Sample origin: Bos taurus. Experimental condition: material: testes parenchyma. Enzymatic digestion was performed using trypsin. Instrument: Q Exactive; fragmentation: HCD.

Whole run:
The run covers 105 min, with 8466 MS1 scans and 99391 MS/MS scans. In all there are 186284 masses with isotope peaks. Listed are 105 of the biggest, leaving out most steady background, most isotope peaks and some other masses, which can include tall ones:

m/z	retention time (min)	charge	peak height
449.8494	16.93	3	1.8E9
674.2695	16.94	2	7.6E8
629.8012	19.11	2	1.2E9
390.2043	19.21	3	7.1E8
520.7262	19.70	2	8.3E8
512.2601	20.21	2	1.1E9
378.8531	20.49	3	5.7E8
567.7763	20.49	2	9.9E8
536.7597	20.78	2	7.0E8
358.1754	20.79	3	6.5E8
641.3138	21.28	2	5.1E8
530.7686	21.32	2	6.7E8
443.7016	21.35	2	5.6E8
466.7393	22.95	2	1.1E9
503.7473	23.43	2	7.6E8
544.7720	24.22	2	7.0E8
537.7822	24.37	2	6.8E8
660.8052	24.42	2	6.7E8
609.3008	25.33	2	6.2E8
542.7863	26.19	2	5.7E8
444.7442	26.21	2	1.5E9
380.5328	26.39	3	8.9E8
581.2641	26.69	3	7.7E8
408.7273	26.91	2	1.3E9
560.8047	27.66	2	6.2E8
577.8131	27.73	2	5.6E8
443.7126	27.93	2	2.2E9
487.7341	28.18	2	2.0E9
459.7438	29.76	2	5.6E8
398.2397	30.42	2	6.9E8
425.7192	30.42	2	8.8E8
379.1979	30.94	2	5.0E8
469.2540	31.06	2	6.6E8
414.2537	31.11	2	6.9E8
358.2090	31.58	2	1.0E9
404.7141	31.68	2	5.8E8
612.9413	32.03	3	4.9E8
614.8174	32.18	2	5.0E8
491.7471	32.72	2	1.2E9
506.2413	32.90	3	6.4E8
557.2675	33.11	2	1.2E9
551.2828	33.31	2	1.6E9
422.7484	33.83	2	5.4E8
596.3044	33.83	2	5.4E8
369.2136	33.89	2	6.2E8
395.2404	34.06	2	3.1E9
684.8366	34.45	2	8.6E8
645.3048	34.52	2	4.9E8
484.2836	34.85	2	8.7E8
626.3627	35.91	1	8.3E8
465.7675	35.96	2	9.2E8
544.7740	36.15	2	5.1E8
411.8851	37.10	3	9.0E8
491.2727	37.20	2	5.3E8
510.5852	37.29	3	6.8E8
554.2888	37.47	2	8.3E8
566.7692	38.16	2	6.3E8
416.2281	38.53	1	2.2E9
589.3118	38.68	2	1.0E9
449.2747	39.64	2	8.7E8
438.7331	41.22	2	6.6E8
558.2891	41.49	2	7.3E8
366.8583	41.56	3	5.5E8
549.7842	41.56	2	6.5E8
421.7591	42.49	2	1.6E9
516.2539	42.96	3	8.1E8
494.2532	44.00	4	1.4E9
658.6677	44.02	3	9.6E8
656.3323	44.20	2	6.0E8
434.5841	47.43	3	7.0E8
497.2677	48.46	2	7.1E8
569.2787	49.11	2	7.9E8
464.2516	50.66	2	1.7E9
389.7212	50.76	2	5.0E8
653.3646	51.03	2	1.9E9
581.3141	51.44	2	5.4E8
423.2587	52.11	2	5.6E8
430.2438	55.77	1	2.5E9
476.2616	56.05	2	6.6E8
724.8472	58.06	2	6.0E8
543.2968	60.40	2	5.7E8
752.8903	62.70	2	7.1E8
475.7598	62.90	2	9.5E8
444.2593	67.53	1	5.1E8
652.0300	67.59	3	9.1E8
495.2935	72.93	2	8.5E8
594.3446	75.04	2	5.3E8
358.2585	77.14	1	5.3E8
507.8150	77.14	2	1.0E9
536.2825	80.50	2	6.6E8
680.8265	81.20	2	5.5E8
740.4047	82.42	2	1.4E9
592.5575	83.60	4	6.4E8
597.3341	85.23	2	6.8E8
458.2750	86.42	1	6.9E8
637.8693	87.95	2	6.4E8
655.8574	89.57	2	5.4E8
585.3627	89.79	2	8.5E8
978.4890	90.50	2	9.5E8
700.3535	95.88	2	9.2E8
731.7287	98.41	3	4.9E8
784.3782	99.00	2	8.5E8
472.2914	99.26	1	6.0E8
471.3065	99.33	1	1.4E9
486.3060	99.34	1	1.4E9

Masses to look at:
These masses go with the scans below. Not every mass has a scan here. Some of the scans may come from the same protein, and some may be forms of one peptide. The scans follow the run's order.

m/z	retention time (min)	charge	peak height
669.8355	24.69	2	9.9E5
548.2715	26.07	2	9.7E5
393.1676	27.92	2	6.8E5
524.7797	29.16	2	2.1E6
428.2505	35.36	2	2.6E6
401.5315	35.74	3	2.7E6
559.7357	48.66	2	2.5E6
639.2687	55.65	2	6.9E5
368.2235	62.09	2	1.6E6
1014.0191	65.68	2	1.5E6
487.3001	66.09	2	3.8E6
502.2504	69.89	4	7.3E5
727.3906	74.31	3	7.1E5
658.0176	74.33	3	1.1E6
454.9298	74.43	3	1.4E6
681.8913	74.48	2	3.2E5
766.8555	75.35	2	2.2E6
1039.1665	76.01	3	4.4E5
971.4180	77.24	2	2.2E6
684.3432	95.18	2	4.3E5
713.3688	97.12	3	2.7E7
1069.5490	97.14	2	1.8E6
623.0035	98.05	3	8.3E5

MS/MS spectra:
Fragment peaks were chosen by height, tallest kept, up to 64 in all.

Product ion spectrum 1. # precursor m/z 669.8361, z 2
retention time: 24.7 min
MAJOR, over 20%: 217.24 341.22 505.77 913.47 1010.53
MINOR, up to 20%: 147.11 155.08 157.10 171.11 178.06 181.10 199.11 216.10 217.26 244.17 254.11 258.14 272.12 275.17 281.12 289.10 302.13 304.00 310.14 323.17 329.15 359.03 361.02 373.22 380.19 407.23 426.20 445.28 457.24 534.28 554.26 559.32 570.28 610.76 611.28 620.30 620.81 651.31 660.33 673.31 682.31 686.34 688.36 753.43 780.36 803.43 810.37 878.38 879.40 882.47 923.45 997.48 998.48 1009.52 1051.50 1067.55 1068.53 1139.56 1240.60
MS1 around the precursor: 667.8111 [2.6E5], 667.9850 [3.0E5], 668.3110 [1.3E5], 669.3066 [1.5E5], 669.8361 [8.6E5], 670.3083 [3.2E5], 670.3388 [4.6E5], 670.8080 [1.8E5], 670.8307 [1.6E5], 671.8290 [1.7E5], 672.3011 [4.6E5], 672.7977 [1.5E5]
Marked peaks: 147.11 y1 +K | 275.17 y2 +Q | 445.28 y4 +GI | 559.32 y5 +N | 688.36 y6 +E | 913.47 y8 +PQ | 457.24 y8^2 | 1010.53 y9 +P | 505.77 y9^2 | 1067.55 y10 +G | 534.28 y10^2 | 620.30 y12^2 +GD | 157.10 b2 +VG | 272.12 b3 +D | 329.15 b4 +G | 426.20 b5 +P | 651.31 b7 +PQ | 258.14 y2-NH3 | 254.11 b3-H2O | 155.08 internal GP | 171.11 internal GI | 323.17 internal PPQ | 380.19 internal GPPQ
Matches:
#1 VGDGPPQENGIQK - 99%
From: Oxysterol-binding protein (OSBPL2, E1BL67)

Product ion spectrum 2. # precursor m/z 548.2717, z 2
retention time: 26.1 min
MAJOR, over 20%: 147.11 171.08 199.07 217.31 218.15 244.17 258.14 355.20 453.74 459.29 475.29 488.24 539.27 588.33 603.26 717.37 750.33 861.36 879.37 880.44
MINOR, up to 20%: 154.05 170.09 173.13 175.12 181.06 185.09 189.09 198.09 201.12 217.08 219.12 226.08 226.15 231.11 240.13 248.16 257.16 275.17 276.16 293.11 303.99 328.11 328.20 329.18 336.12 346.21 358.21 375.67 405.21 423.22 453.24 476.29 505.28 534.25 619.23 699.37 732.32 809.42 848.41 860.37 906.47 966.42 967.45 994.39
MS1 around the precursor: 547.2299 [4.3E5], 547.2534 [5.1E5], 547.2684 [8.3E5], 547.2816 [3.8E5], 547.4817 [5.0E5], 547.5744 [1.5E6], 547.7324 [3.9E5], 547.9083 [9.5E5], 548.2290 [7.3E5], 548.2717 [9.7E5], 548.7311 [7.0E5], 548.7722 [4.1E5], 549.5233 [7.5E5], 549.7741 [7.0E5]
Marked peaks: 147.11 y1 +K | 218.15 y2 +A | 346.21 y3 +Q | 459.29 y4 +I | 588.33 y5 +E | 717.37 y6 +E | 880.44 y7 +Y | 750.33 b6 | 201.12 y2-NH3 | 328.20 y3-H2O | 329.18 y3-NH3 | 699.37 y6-H2O | 198.09 b2-H2O | 199.07 b2-NH3 | 619.23 b5-H2O | 732.32 b6-H2O | 860.37 b7-H2O | 861.36 b7-NH3 | 539.27 prec-H2O^2
Matches:
#1 QSYEEIQAK - 99%
From: DNA-directed RNA polymerase II subunit GRINL1A (POLR2M, Q17QE3)

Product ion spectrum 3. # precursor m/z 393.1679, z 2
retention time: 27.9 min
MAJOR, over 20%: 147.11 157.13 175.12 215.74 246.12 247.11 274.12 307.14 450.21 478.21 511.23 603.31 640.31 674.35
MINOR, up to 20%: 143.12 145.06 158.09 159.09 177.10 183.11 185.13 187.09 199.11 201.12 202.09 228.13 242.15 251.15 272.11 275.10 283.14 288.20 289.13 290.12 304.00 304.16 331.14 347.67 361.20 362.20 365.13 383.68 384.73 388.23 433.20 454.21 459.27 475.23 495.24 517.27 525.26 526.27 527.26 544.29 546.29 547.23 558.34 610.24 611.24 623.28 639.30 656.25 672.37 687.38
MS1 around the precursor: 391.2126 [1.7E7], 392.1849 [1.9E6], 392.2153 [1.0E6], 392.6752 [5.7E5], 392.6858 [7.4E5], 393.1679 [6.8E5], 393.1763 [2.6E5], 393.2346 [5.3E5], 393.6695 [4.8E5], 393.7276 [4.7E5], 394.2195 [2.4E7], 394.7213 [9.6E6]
Marked peaks: none made
Matches: no peptide assigned

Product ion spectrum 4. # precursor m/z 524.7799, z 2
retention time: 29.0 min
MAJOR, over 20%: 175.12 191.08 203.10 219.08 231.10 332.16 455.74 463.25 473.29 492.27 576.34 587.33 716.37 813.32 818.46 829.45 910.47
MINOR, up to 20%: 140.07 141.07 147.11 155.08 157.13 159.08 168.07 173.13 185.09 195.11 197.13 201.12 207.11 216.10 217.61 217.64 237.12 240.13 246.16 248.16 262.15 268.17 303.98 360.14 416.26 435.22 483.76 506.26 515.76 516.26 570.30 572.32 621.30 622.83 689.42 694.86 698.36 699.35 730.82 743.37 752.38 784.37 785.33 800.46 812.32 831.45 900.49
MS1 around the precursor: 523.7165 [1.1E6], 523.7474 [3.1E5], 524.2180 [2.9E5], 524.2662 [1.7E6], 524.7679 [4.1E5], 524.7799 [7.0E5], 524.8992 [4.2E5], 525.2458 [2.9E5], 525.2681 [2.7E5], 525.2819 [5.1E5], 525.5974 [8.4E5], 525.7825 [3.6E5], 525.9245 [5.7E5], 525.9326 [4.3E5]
Marked peaks: 147.11 y1 +K | 248.16 y2 +T | 463.25 y4 +SQ | 576.34 y5 +I | 689.42 y6 +L | 818.46 y7 +E | 231.10 b2 +TE | 360.14 b3 +E | 800.46 y7-H2O | 784.37 b7-NH3 | 203.10 a2
Matches:
#1 TEELISQTK - 99%
From: Neurolysin, mitochondrial (NLN, A2VDQ5)
Probably mixed in: M[Oxidation]ALENGGLAR, charge 2, m/z 524.27; its peaks: 175.12 y1 | 219.08 b2 | 246.16 y2 | 332.16 b3 | 416.26 y4 | 473.29 y5 | 587.33 y6 | 716.37 y7 | 829.45 y8 | 900.49 y9

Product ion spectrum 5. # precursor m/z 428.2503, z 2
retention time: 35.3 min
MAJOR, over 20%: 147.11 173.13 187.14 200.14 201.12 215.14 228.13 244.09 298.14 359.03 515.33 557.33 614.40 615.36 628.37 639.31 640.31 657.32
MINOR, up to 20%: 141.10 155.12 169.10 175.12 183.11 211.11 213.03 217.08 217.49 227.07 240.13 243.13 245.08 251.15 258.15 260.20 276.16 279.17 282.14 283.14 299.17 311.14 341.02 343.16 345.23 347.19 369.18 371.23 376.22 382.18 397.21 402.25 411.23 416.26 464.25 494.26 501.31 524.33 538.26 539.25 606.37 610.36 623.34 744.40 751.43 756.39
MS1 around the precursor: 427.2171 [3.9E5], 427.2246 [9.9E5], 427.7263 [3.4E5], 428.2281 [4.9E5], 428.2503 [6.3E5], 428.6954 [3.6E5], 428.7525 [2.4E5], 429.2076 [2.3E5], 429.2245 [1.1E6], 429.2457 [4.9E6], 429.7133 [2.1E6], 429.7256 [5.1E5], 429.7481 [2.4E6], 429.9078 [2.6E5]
Marked peaks: 147.11 y1 +K | 260.20 y2 +I | 557.33 y5 +PAE | 279.17 y5^2 | 628.37 y6 +A | 371.23 y7^2 +L | 228.13 b2 +NL | 299.17 b3 +A | 211.11 b2-NH3 | 282.14 b3-NH3 | 200.14 a2 | 240.13 internal APA | 298.14 internal PAE | 369.18 internal APAE
Matches:
#1 NLAPAEIK - 65%
#2 anything else - 35%
Probably mixed in: DQVVALGR, charge 2, m/z 429.25; its peaks: 175.12 y1 | 244.09 b2 | 343.16 b3 | 345.23 y3 | 416.26 y4 | 515.33 y5 | 614.40 y6

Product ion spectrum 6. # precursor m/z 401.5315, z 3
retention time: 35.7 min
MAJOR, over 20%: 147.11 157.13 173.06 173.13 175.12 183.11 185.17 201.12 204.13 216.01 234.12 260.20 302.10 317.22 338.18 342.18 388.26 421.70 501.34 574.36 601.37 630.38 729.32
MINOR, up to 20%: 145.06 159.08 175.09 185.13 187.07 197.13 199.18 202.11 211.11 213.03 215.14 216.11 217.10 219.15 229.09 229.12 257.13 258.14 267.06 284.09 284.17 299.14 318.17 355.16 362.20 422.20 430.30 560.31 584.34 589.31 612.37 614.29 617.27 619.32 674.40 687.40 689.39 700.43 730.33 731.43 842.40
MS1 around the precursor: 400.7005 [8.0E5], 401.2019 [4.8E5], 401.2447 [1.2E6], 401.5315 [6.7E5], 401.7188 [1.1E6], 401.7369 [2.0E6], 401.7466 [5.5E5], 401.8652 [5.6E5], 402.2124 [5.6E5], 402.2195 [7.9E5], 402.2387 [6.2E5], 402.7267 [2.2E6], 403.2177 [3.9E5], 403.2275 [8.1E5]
Marked peaks: 147.11 y1 +K | 284.17 y2 +H | 614.29 y5 +NTD | 729.32 y6 +D | 842.40 y7 +L | 421.70 y7^2 | 299.14 y5-NH3^2 | 234.12 a2
Matches:
#1 NFVLDNTDHK - 90%
From: Cap-specific mRNA (nucleoside-2'-O-)-methyltransferase 1 (CMTR1, A2VE39)
Probably mixed in: DGELAGLK, charge 2, m/z 401.72; its peaks: 173.06 b2 | 260.20 y2 | 302.10 b3 | 317.22 y3 | 388.26 y4 | 501.34 y5 | 630.38 y6 | 687.40 y7

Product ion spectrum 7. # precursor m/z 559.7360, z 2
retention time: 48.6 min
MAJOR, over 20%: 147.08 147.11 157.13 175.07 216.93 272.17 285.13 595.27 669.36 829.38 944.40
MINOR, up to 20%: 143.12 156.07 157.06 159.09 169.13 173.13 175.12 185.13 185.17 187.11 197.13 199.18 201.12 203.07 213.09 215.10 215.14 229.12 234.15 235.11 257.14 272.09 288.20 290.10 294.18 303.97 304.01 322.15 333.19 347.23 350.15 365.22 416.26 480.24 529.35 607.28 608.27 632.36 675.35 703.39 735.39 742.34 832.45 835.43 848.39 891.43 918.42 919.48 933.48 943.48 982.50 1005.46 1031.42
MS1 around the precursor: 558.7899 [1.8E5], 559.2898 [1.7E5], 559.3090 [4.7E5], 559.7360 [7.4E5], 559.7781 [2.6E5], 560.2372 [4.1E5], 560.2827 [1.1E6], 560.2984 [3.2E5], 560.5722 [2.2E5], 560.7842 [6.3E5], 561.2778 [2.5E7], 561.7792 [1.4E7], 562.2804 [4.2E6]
Marked peaks: 147.11 y1 +K | 294.18 y2 +F | 365.22 y3 +A | 480.24 y4 +D | 595.27 y5 +D | 742.34 y6 +F | 829.38 y7 +S | 944.40 y8 +D | 1031.42 y9 +S | 175.07 b2 +SS | 290.10 b3 +D | 157.06 b2-H2O | 272.09 b3-H2O | 147.08 a2
Matches:
#1 SSDSFDDAFK - 99%
From: Cap-specific mRNA (nucleoside-2'-O-)-methyltransferase 1 (CMTR1, A2VE39)

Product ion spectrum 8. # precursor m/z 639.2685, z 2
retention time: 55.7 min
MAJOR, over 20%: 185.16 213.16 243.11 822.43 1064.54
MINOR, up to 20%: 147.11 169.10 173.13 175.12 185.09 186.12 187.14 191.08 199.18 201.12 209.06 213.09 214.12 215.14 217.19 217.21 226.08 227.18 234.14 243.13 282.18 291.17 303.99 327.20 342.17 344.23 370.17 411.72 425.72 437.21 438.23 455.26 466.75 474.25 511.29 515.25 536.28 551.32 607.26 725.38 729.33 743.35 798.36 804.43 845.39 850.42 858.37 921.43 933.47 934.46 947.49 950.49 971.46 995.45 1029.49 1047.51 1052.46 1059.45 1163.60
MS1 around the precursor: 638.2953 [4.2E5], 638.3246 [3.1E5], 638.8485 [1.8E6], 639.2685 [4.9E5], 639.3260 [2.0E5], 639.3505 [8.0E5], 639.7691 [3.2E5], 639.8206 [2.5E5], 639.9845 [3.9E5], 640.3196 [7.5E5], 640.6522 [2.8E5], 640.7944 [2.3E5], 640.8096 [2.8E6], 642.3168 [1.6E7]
Marked peaks: 175.12 y1 +R | 437.21 y3 +FD | 536.28 y4 +V | 342.17 y5^2 +F | 798.36 y6 +D | 1059.45 y8 +NM[Oxidation] | 995.45 y8-CH4SO | 191.08 a2 | 607.26 prec-CH4SO^2
Matches:
#1 M[Oxidation]ANM[Oxidation]DFVFDR - 90%
From: Cap-specific mRNA (nucleoside-2'-O-)-methyltransferase 1 (CMTR1, A2VE39)
Probably mixed in: IVNQPSSLFGSK, charge 2, m/z 638.85; its peaks: 147.11 y1 | 213.16 b2 | 234.14 y2 | 291.17 y3 | 327.20 b3 | 438.23 y4 | 455.26 b4 | 950.49 y9 | 1163.60 y11

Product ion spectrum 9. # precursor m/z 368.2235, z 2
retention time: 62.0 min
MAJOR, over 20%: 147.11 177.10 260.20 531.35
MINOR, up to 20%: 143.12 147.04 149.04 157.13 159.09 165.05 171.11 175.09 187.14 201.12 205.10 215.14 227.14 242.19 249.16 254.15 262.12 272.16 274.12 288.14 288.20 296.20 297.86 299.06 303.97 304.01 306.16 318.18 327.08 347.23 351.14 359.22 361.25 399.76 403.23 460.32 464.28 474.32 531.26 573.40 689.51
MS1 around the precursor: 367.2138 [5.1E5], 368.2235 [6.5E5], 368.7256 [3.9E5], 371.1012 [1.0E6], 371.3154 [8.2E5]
Marked peaks: 147.11 y1 +K | 260.20 y2 +L | 361.25 y3 +T | 474.32 y4 +L | 531.35 y5 +G | 205.10 b2 +GF | 262.12 b3 +G | 242.19 y2-H2O | 177.10 a2 | 359.22 prec-H2O^2 | 143.12 internal GL-CO | 171.11 internal GL | 187.14 internal LT-CO | 215.14 internal LT | 254.15 internal GLT-H2O | 272.16 internal GLT | 318.18 internal FGL
Matches:
#1 GFGLTLK - 98%
From: Cap-specific mRNA (nucleoside-2'-O-)-methyltransferase 1 (CMTR1, A2VE39)

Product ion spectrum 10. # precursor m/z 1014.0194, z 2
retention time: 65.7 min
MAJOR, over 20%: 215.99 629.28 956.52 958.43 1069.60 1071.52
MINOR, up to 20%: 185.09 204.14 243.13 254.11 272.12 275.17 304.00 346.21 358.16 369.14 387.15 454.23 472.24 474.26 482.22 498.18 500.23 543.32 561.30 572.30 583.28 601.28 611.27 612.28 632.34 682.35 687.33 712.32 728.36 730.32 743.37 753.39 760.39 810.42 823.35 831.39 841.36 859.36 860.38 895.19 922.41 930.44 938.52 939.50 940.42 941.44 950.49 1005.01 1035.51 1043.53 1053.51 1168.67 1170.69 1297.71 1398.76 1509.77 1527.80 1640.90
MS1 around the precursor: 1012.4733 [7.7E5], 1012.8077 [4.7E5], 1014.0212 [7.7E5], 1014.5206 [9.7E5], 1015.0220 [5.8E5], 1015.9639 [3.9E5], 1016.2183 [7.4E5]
Marked peaks: 204.14 y2 +GK | 275.17 y3 +A | 346.21 y4 +A | 474.26 y5 +Q | 561.30 y6 +S | 632.34 y7 +A | 760.39 y8 +Q | 956.52 y10 +PV | 1069.60 y11 +L | 1168.67 y12 +V | 1297.71 y13 +E | 1398.76 y14 +T | 1527.80 y15 +E | 1640.90 y16 +L | 185.09 b2 +PS | 272.12 b3 +S | 387.15 b4 +D | 500.23 b5 +L | 629.28 b6 +E | 730.32 b7 +T | 859.36 b8 +E | 958.43 b9 +V | 1071.52 b10 +L | 743.37 y8-NH3 | 939.50 y10-NH3 | 1509.77 y15-H2O | 254.11 b3-H2O | 369.14 b4-H2O | 482.22 b5-H2O | 611.27 b6-H2O | 712.32 b7-H2O | 841.36 b8-H2O | 940.42 b9-H2O | 1053.51 b10-H2O | 472.24 a5 | 601.28 a6 | 930.44 a9 | 1005.01 prec-H2O^2 | 243.13 internal LE
Matches:
#1 PSSDLETEVLPVQASQAAGK - 99%
From: Protein FAM114A2 (FAM114A1, Q2T9N1)

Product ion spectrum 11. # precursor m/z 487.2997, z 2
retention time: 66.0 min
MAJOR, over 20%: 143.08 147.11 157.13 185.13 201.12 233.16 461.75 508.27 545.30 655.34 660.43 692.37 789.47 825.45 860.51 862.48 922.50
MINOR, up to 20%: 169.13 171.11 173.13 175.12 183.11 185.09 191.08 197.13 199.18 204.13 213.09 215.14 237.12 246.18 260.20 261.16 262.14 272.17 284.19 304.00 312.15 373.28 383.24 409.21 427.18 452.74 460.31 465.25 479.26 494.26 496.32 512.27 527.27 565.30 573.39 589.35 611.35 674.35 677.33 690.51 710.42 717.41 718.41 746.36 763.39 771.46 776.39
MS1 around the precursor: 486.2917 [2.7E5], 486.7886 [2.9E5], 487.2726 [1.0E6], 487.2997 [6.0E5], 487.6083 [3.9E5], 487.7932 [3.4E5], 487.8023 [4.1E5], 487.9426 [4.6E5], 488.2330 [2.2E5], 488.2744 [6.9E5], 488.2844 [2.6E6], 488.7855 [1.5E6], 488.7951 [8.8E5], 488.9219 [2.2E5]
Marked peaks: 147.11 y1 +K | 260.20 y2 +L | 373.28 y3 +L | 460.31 y4 +S | 573.39 y5 +L | 660.43 y6 +S | 789.47 y7 +E | 860.51 y8 +A | 185.13 b2 +IA | 771.46 y7-H2O | 157.13 a2
Matches:
#1 IAESLSLLK - 99%
From: Dynamin-like GTPase OPA1, mitochondrial (OPA1, A0A3Q1LJL3)

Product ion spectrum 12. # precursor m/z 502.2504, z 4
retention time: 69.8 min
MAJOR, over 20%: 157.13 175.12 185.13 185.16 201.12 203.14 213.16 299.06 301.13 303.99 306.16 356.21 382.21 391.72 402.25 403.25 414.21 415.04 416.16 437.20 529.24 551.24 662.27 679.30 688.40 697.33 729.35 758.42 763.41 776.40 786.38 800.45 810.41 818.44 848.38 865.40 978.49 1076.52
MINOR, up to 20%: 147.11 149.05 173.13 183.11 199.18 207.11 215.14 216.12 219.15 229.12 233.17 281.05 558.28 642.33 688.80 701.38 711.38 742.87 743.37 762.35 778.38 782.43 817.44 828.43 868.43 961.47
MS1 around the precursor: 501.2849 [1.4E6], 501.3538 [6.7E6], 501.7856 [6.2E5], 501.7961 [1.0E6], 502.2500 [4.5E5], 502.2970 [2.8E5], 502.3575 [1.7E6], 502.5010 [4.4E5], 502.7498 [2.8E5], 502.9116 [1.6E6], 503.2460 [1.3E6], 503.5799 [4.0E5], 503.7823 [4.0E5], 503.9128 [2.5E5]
Marked peaks: 175.12 y1 +R | 1076.52 y8 | 742.87 y12^2 | 786.38 y13^2 +S | 201.12 b2 +IS | 183.11 b2-H2O | 173.13 a2 | 743.37 y12^2 13C
Matches:
#1 ISAYSALSHPYFHDLER - 90%
From: Cyclin-dependent kinase 4 (CDK6, E1BC36)
Probably mixed in: LDYHISVQNMMR, charge 3, m/z 502.91; its peaks: 229.12 b2 | 306.16 y2 | 437.20 y3 | 551.24 y4 | 642.33 b5 | 679.30 y5 | 865.40 y7 | 978.49 y8

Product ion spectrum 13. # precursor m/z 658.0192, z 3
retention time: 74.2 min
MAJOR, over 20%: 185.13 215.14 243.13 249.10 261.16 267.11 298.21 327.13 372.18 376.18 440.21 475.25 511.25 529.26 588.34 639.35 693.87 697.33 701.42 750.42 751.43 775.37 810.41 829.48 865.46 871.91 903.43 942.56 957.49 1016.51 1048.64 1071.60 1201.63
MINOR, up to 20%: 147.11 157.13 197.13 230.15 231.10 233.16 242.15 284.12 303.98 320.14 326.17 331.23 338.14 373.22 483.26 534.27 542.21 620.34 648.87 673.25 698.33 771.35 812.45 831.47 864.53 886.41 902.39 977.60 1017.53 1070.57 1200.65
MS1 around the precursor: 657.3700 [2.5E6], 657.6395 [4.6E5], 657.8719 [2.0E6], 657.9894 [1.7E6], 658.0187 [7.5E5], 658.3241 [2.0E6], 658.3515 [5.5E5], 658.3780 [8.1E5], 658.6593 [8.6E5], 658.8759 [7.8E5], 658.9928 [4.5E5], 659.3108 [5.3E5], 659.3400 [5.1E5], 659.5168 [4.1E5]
Marked peaks: 147.11 y1 +K | 588.34 y5 | 620.34 y11^2 | 693.87 y12^2 +F | 750.42 y13^2 +L | 865.46 y15^2 +TE | 243.13 b2 +EI | 242.15 y4-H2O^2 | 326.17 b3-H2O | 215.14 a2
Matches:
#1 EITELFSQLHVSSKPEK - 90%
From: Protein FAM114A2 (FAM114A1, Q2T9N1)
Probably mixed in: IEELQLIVNDK, charge 2, m/z 657.37; its peaks: 372.18 b3 | 376.18 y3 | 475.25 y4 | 701.42 y6 | 829.48 y7 | 942.56 y8 | 1071.60 y9 | 1200.65 y10

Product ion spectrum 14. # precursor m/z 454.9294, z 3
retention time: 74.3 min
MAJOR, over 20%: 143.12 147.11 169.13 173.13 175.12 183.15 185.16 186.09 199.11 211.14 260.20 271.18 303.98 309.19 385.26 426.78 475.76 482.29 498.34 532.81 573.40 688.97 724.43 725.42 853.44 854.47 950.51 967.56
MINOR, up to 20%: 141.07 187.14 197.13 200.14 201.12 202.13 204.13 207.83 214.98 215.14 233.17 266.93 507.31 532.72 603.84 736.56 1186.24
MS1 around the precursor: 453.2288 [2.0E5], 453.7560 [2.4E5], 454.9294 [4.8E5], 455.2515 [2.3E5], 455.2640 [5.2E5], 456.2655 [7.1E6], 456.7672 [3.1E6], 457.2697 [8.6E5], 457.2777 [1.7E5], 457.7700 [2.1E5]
Marked peaks: 147.11 y1 +K | 204.13 y2 +G | 725.42 y7 | 854.47 y8 +E | 967.56 y9 +L | 532.81 y10^2 +P | 186.09 b3 +GAG
Matches:
#1 GAGLPLESAILHGK - 99%
From: Transforming growth factor-beta receptor-associated protein 1 (TGFBRAP1, A7MB11)

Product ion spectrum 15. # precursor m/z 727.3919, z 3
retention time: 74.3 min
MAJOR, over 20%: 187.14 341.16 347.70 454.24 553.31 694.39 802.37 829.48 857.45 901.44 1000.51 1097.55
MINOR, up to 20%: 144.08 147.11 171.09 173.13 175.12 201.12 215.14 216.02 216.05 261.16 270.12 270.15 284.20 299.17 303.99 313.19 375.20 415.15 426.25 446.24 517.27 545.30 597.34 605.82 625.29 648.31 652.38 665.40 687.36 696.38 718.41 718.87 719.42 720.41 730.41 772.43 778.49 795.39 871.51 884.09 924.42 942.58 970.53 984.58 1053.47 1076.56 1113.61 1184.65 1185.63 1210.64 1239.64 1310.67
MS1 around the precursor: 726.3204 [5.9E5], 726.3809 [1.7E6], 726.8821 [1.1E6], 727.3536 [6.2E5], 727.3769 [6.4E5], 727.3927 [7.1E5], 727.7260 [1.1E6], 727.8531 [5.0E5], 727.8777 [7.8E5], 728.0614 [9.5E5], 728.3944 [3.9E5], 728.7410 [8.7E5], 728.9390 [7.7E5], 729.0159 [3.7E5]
Marked peaks: 175.12 y1 +R | 597.34 y5 | 299.17 y5^2 | 694.39 y6 +P | 347.70 y6^2 | 857.45 y7 +Y | 970.53 y8 +I | 718.41 y13^2 | 1097.55 b11 | 1210.64 b12 +I | 605.82 b12^2 | 415.15 b4-H2O | 924.42 b9-NH3 | 284.20 internal GII | 313.19 internal PSK
Matches:
#1 EDSTPSKPVVGIIYPPPEVR - 90%
From: Splicing factor 3A subunit 1 (SF3A1, A2VDN6)
Probably mixed in: LSSLEEFMAANNK, charge 2, m/z 727.35; its peaks: 147.11 y1 | 201.12 b2 | 261.16 y2 | 375.20 y3 | 446.24 y4 | 517.27 y5 | 648.31 y6 | 1053.47 y9

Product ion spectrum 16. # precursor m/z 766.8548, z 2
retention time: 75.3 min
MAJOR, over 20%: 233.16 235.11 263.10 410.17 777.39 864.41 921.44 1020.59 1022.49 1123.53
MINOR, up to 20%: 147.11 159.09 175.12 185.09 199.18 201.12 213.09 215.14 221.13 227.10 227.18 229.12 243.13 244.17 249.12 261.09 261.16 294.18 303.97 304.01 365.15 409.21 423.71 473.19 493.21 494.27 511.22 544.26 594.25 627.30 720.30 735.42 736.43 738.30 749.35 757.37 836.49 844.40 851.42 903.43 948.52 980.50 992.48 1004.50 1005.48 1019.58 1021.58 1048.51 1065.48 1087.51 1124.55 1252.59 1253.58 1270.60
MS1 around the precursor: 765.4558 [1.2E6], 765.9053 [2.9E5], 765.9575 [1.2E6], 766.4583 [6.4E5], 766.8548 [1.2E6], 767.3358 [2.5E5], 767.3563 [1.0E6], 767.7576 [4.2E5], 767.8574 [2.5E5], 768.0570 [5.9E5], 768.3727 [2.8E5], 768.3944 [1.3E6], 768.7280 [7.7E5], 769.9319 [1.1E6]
Marked peaks: 175.12 y1 +R | 494.27 y4 +TAF | 777.39 y7 +PGE | 864.41 y8 +S | 921.44 y9 +G | 1022.49 y10 +T | 1123.53 y11 +T | 1270.60 y12 +F | 263.10 b2 +DF | 410.17 b3 +F | 511.22 b4 +T | 423.71 y8-H2O^2 | 903.43 y9-H2O | 1252.59 y12-H2O | 1253.58 y12-NH3 | 493.21 b4-H2O | 594.25 b5-H2O | 235.11 a2 | 185.09 internal SP | 221.13 internal FT-CO | 249.12 internal FT
Matches:
#1 DFFTTGSPGETAFR - 99%
From: Dynamin-like GTPase OPA1, mitochondrial (OPA1, A0A3Q1LJL3)

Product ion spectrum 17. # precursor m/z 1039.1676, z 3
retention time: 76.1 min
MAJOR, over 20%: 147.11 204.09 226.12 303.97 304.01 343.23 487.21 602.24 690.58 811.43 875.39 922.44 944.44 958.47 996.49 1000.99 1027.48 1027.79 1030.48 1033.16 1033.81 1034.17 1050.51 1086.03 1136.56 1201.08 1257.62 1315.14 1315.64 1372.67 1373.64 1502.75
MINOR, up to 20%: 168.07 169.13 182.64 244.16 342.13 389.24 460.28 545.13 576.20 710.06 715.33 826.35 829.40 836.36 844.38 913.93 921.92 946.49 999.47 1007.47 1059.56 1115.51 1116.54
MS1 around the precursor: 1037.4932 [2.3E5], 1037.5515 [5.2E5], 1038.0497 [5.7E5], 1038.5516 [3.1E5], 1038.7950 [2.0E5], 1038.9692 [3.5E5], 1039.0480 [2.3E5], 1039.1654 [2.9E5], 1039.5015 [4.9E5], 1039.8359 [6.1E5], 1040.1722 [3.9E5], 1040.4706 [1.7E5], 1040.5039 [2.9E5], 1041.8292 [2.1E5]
Marked peaks: 147.11 y1 +K | 343.23 y3 +PV | 875.39 y7 | 829.40 y14^2 | 944.44 y16^2 +TE | 1000.99 y17^2 +I | 1050.51 y18^2 +V | 1086.03 y19^2 +A | 1136.56 y20^2 +T | 1201.08 y21^2 +E | 1257.62 y22^2 +L | 1315.14 y23^2 +D | 1372.67 y24^2 +D | 487.21 b4 | 602.24 b5 +D | 715.33 b6 +L | 844.38 b7 +E | 1115.51 b10 +TAV | 826.35 b7-H2O | 1033.16 prec-H2O^3 | 1315.64 y23^2 13C
Matches:
#1 [Acetyl]-SNKDDLETAVITEATPIREDENC[Carbamidomethyl]EPVK - 98%
From: Protein FAM114A2 (FAM114A1, Q2T9N1)

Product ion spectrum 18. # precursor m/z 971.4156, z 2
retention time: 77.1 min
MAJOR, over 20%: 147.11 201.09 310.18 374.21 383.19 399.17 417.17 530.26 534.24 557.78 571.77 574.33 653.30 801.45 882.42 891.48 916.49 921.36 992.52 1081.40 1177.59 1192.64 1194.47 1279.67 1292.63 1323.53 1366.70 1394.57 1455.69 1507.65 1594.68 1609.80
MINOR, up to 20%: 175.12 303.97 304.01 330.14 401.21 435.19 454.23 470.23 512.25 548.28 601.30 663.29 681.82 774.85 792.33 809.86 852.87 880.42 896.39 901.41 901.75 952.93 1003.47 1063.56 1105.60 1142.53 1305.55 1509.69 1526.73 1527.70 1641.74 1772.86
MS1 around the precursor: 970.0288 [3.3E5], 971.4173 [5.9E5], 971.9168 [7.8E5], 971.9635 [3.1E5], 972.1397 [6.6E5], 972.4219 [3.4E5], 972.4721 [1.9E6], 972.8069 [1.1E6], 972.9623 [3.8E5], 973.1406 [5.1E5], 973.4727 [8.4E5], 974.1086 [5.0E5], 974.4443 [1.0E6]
Marked peaks: 147.11 y1 +K | 534.24 y4 +EEE | 663.29 y5 +E | 792.33 y6 +E | 921.36 y7 +E | 1081.40 y8 +C[Carbamidomethyl] | 1194.47 y9 +L | 1323.53 y10 +E | 1394.57 y11 +A | 1507.65 y12 +L | 1594.68 y13 +S | 201.09 b2 +EA | 435.19 b4 +FS | 548.28 b5 +L | 330.14 b3-H2O | 417.17 b4-H2O | 530.26 b5-H2O | 601.30 b6-H2O | 1003.47 b9-H2O
Matches:
#1 EAFSLAELC[Carbamidomethyl]EEEEEEK - 99%
From: Protein FAM114A2 (FAM114A1, Q2T9N1)

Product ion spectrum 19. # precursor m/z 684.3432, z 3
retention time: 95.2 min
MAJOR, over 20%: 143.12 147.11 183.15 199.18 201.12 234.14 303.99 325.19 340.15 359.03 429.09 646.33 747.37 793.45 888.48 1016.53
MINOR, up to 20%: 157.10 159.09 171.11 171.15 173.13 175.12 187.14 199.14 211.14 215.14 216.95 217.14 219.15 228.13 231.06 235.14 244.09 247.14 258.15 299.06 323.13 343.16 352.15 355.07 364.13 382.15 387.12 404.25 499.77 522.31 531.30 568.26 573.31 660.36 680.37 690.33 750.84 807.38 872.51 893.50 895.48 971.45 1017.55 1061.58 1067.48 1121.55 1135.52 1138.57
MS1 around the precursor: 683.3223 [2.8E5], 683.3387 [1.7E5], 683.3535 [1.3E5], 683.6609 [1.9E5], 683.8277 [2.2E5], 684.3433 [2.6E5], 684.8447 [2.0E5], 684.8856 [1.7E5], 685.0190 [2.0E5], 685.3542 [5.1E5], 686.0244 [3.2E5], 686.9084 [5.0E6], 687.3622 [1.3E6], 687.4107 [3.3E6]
Marked peaks: none made
Matches: unassigned

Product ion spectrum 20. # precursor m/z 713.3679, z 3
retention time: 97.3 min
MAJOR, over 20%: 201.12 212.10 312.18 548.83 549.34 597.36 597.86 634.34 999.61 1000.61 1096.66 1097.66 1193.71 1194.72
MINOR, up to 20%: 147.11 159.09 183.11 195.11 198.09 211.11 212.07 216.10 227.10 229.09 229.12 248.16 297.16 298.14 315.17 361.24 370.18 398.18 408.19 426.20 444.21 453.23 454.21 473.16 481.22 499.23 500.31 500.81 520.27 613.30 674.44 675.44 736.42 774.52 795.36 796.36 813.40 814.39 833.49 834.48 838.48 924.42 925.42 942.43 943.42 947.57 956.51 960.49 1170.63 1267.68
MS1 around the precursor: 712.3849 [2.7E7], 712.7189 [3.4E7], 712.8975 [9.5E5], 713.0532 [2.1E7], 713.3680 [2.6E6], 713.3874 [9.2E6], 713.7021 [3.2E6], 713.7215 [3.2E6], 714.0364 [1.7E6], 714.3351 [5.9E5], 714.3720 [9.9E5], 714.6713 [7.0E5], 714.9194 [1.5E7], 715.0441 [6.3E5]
Marked peaks: 312.18 y2 +HR | 960.49 y8 | 1170.63 y10 +PL | 1267.68 y11 +P | 634.34 y11^2 | 229.09 b2 +NN | 473.16 b4 +ED | 212.07 b2-NH3
Matches:
#1 NNEDVSVIPPLFTVSVDHR - 90%
From: Translocon-associated protein subunit delta (SSR4, Q2TBX5)

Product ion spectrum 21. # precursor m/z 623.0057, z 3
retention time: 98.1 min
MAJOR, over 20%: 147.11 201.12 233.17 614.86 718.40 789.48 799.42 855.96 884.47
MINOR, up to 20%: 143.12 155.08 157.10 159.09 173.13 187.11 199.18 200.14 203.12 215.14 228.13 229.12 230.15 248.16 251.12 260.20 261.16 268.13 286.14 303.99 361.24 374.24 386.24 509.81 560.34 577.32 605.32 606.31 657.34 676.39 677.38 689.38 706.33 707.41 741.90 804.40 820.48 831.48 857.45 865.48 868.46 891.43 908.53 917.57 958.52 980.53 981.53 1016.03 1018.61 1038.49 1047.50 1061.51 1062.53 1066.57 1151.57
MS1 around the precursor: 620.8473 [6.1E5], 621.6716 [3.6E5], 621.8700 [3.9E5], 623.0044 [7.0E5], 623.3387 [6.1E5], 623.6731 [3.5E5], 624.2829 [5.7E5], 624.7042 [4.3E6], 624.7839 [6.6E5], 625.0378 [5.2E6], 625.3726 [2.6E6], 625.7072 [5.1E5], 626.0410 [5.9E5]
Marked peaks: 147.11 y1 +K | 260.20 y2 +I | 374.24 y3 +N | 560.34 y5 +SV | 707.41 y6 +F | 820.48 y7 +L | 677.38 y11^2 | 741.90 y12^2 +E | 799.42 y13^2 +D | 855.96 y14^2 +I | 884.47 y15^2 +G | 157.10 b2 +VG | 1047.50 b9 | 804.40 b14^2 | 286.14 internal GID
Matches:
#1 VGIDEVRDYLFSVNIK - 99%
From: Cap-specific mRNA (nucleoside-2'-O-)-methyltransferase 1 (CMTR1, A2VE39)

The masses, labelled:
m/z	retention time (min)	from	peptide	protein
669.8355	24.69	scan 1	VGDGPPQENGIQK	OSBPL2
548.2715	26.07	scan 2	QSYEEIQAK	POLR2M
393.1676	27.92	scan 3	unknown	-
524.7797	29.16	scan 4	TEELISQTK	NLN
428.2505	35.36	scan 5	NLAPAEIK (uncertain)	-
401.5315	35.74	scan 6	NFVLDNTDHK	CMTR1
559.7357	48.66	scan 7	SSDSFDDAFK	CMTR1
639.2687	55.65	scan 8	M[Oxidation]ANM[Oxidation]DFVFDR	CMTR1
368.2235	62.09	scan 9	GFGLTLK	CMTR1
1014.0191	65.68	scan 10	PSSDLETEVLPVQASQAAGK	FAM114A1
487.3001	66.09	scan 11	IAESLSLLK	OPA1
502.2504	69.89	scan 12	ISAYSALSHPYFHDLER	CDK6
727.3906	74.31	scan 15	EDSTPSKPVVGIIYPPPEVR	SF3A1
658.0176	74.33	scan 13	EITELFSQLHVSSKPEK	FAM114A1
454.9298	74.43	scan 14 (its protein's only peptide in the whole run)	GAGLPLESAILHGK	TGFBRAP1 (rests on one peptide)
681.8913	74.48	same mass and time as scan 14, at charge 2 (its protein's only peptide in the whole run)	GAGLPLESAILHGK	TGFBRAP1 (rests on one peptide)
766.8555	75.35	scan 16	DFFTTGSPGETAFR	OPA1
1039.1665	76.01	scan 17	[Acetyl]-SNKDDLETAVITEATPIREDENC[Carbamidomethyl]EPVK	FAM114A1
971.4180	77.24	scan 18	EAFSLAELC[Carbamidomethyl]EEEEEEK	FAM114A1
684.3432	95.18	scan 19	unknown	-
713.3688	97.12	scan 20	NNEDVSVIPPLFTVSVDHR	SSR4
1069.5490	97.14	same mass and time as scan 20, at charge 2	NNEDVSVIPPLFTVSVDHR	SSR4
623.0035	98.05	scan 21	VGIDEVRDYLFSVNIK	CMTR1

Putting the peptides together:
- Scans 6, 7, 8, 9 and 21: 5 peptides of Cap-specific mRNA (nucleoside-2'-O-)-methyltransferase 1 (CMTR1, A2VE39). These scans cover residues 63-72, 240-249, 297-303, 347-356 and 451-466 of its 835 residues.
- Scans 10, 13, 17 and 18: 4 peptides of Protein FAM114A2 (FAM114A1, Q2T9N1). These scans cover residues 2-28, 57-76, 294-309 and 318-334 of its 500 residues.
- Scans 11 and 16: 2 peptides of Dynamin-like GTPase OPA1, mitochondrial (OPA1, A0A3Q1LJL3). These scans cover residues 172-194 of its 1031 residues.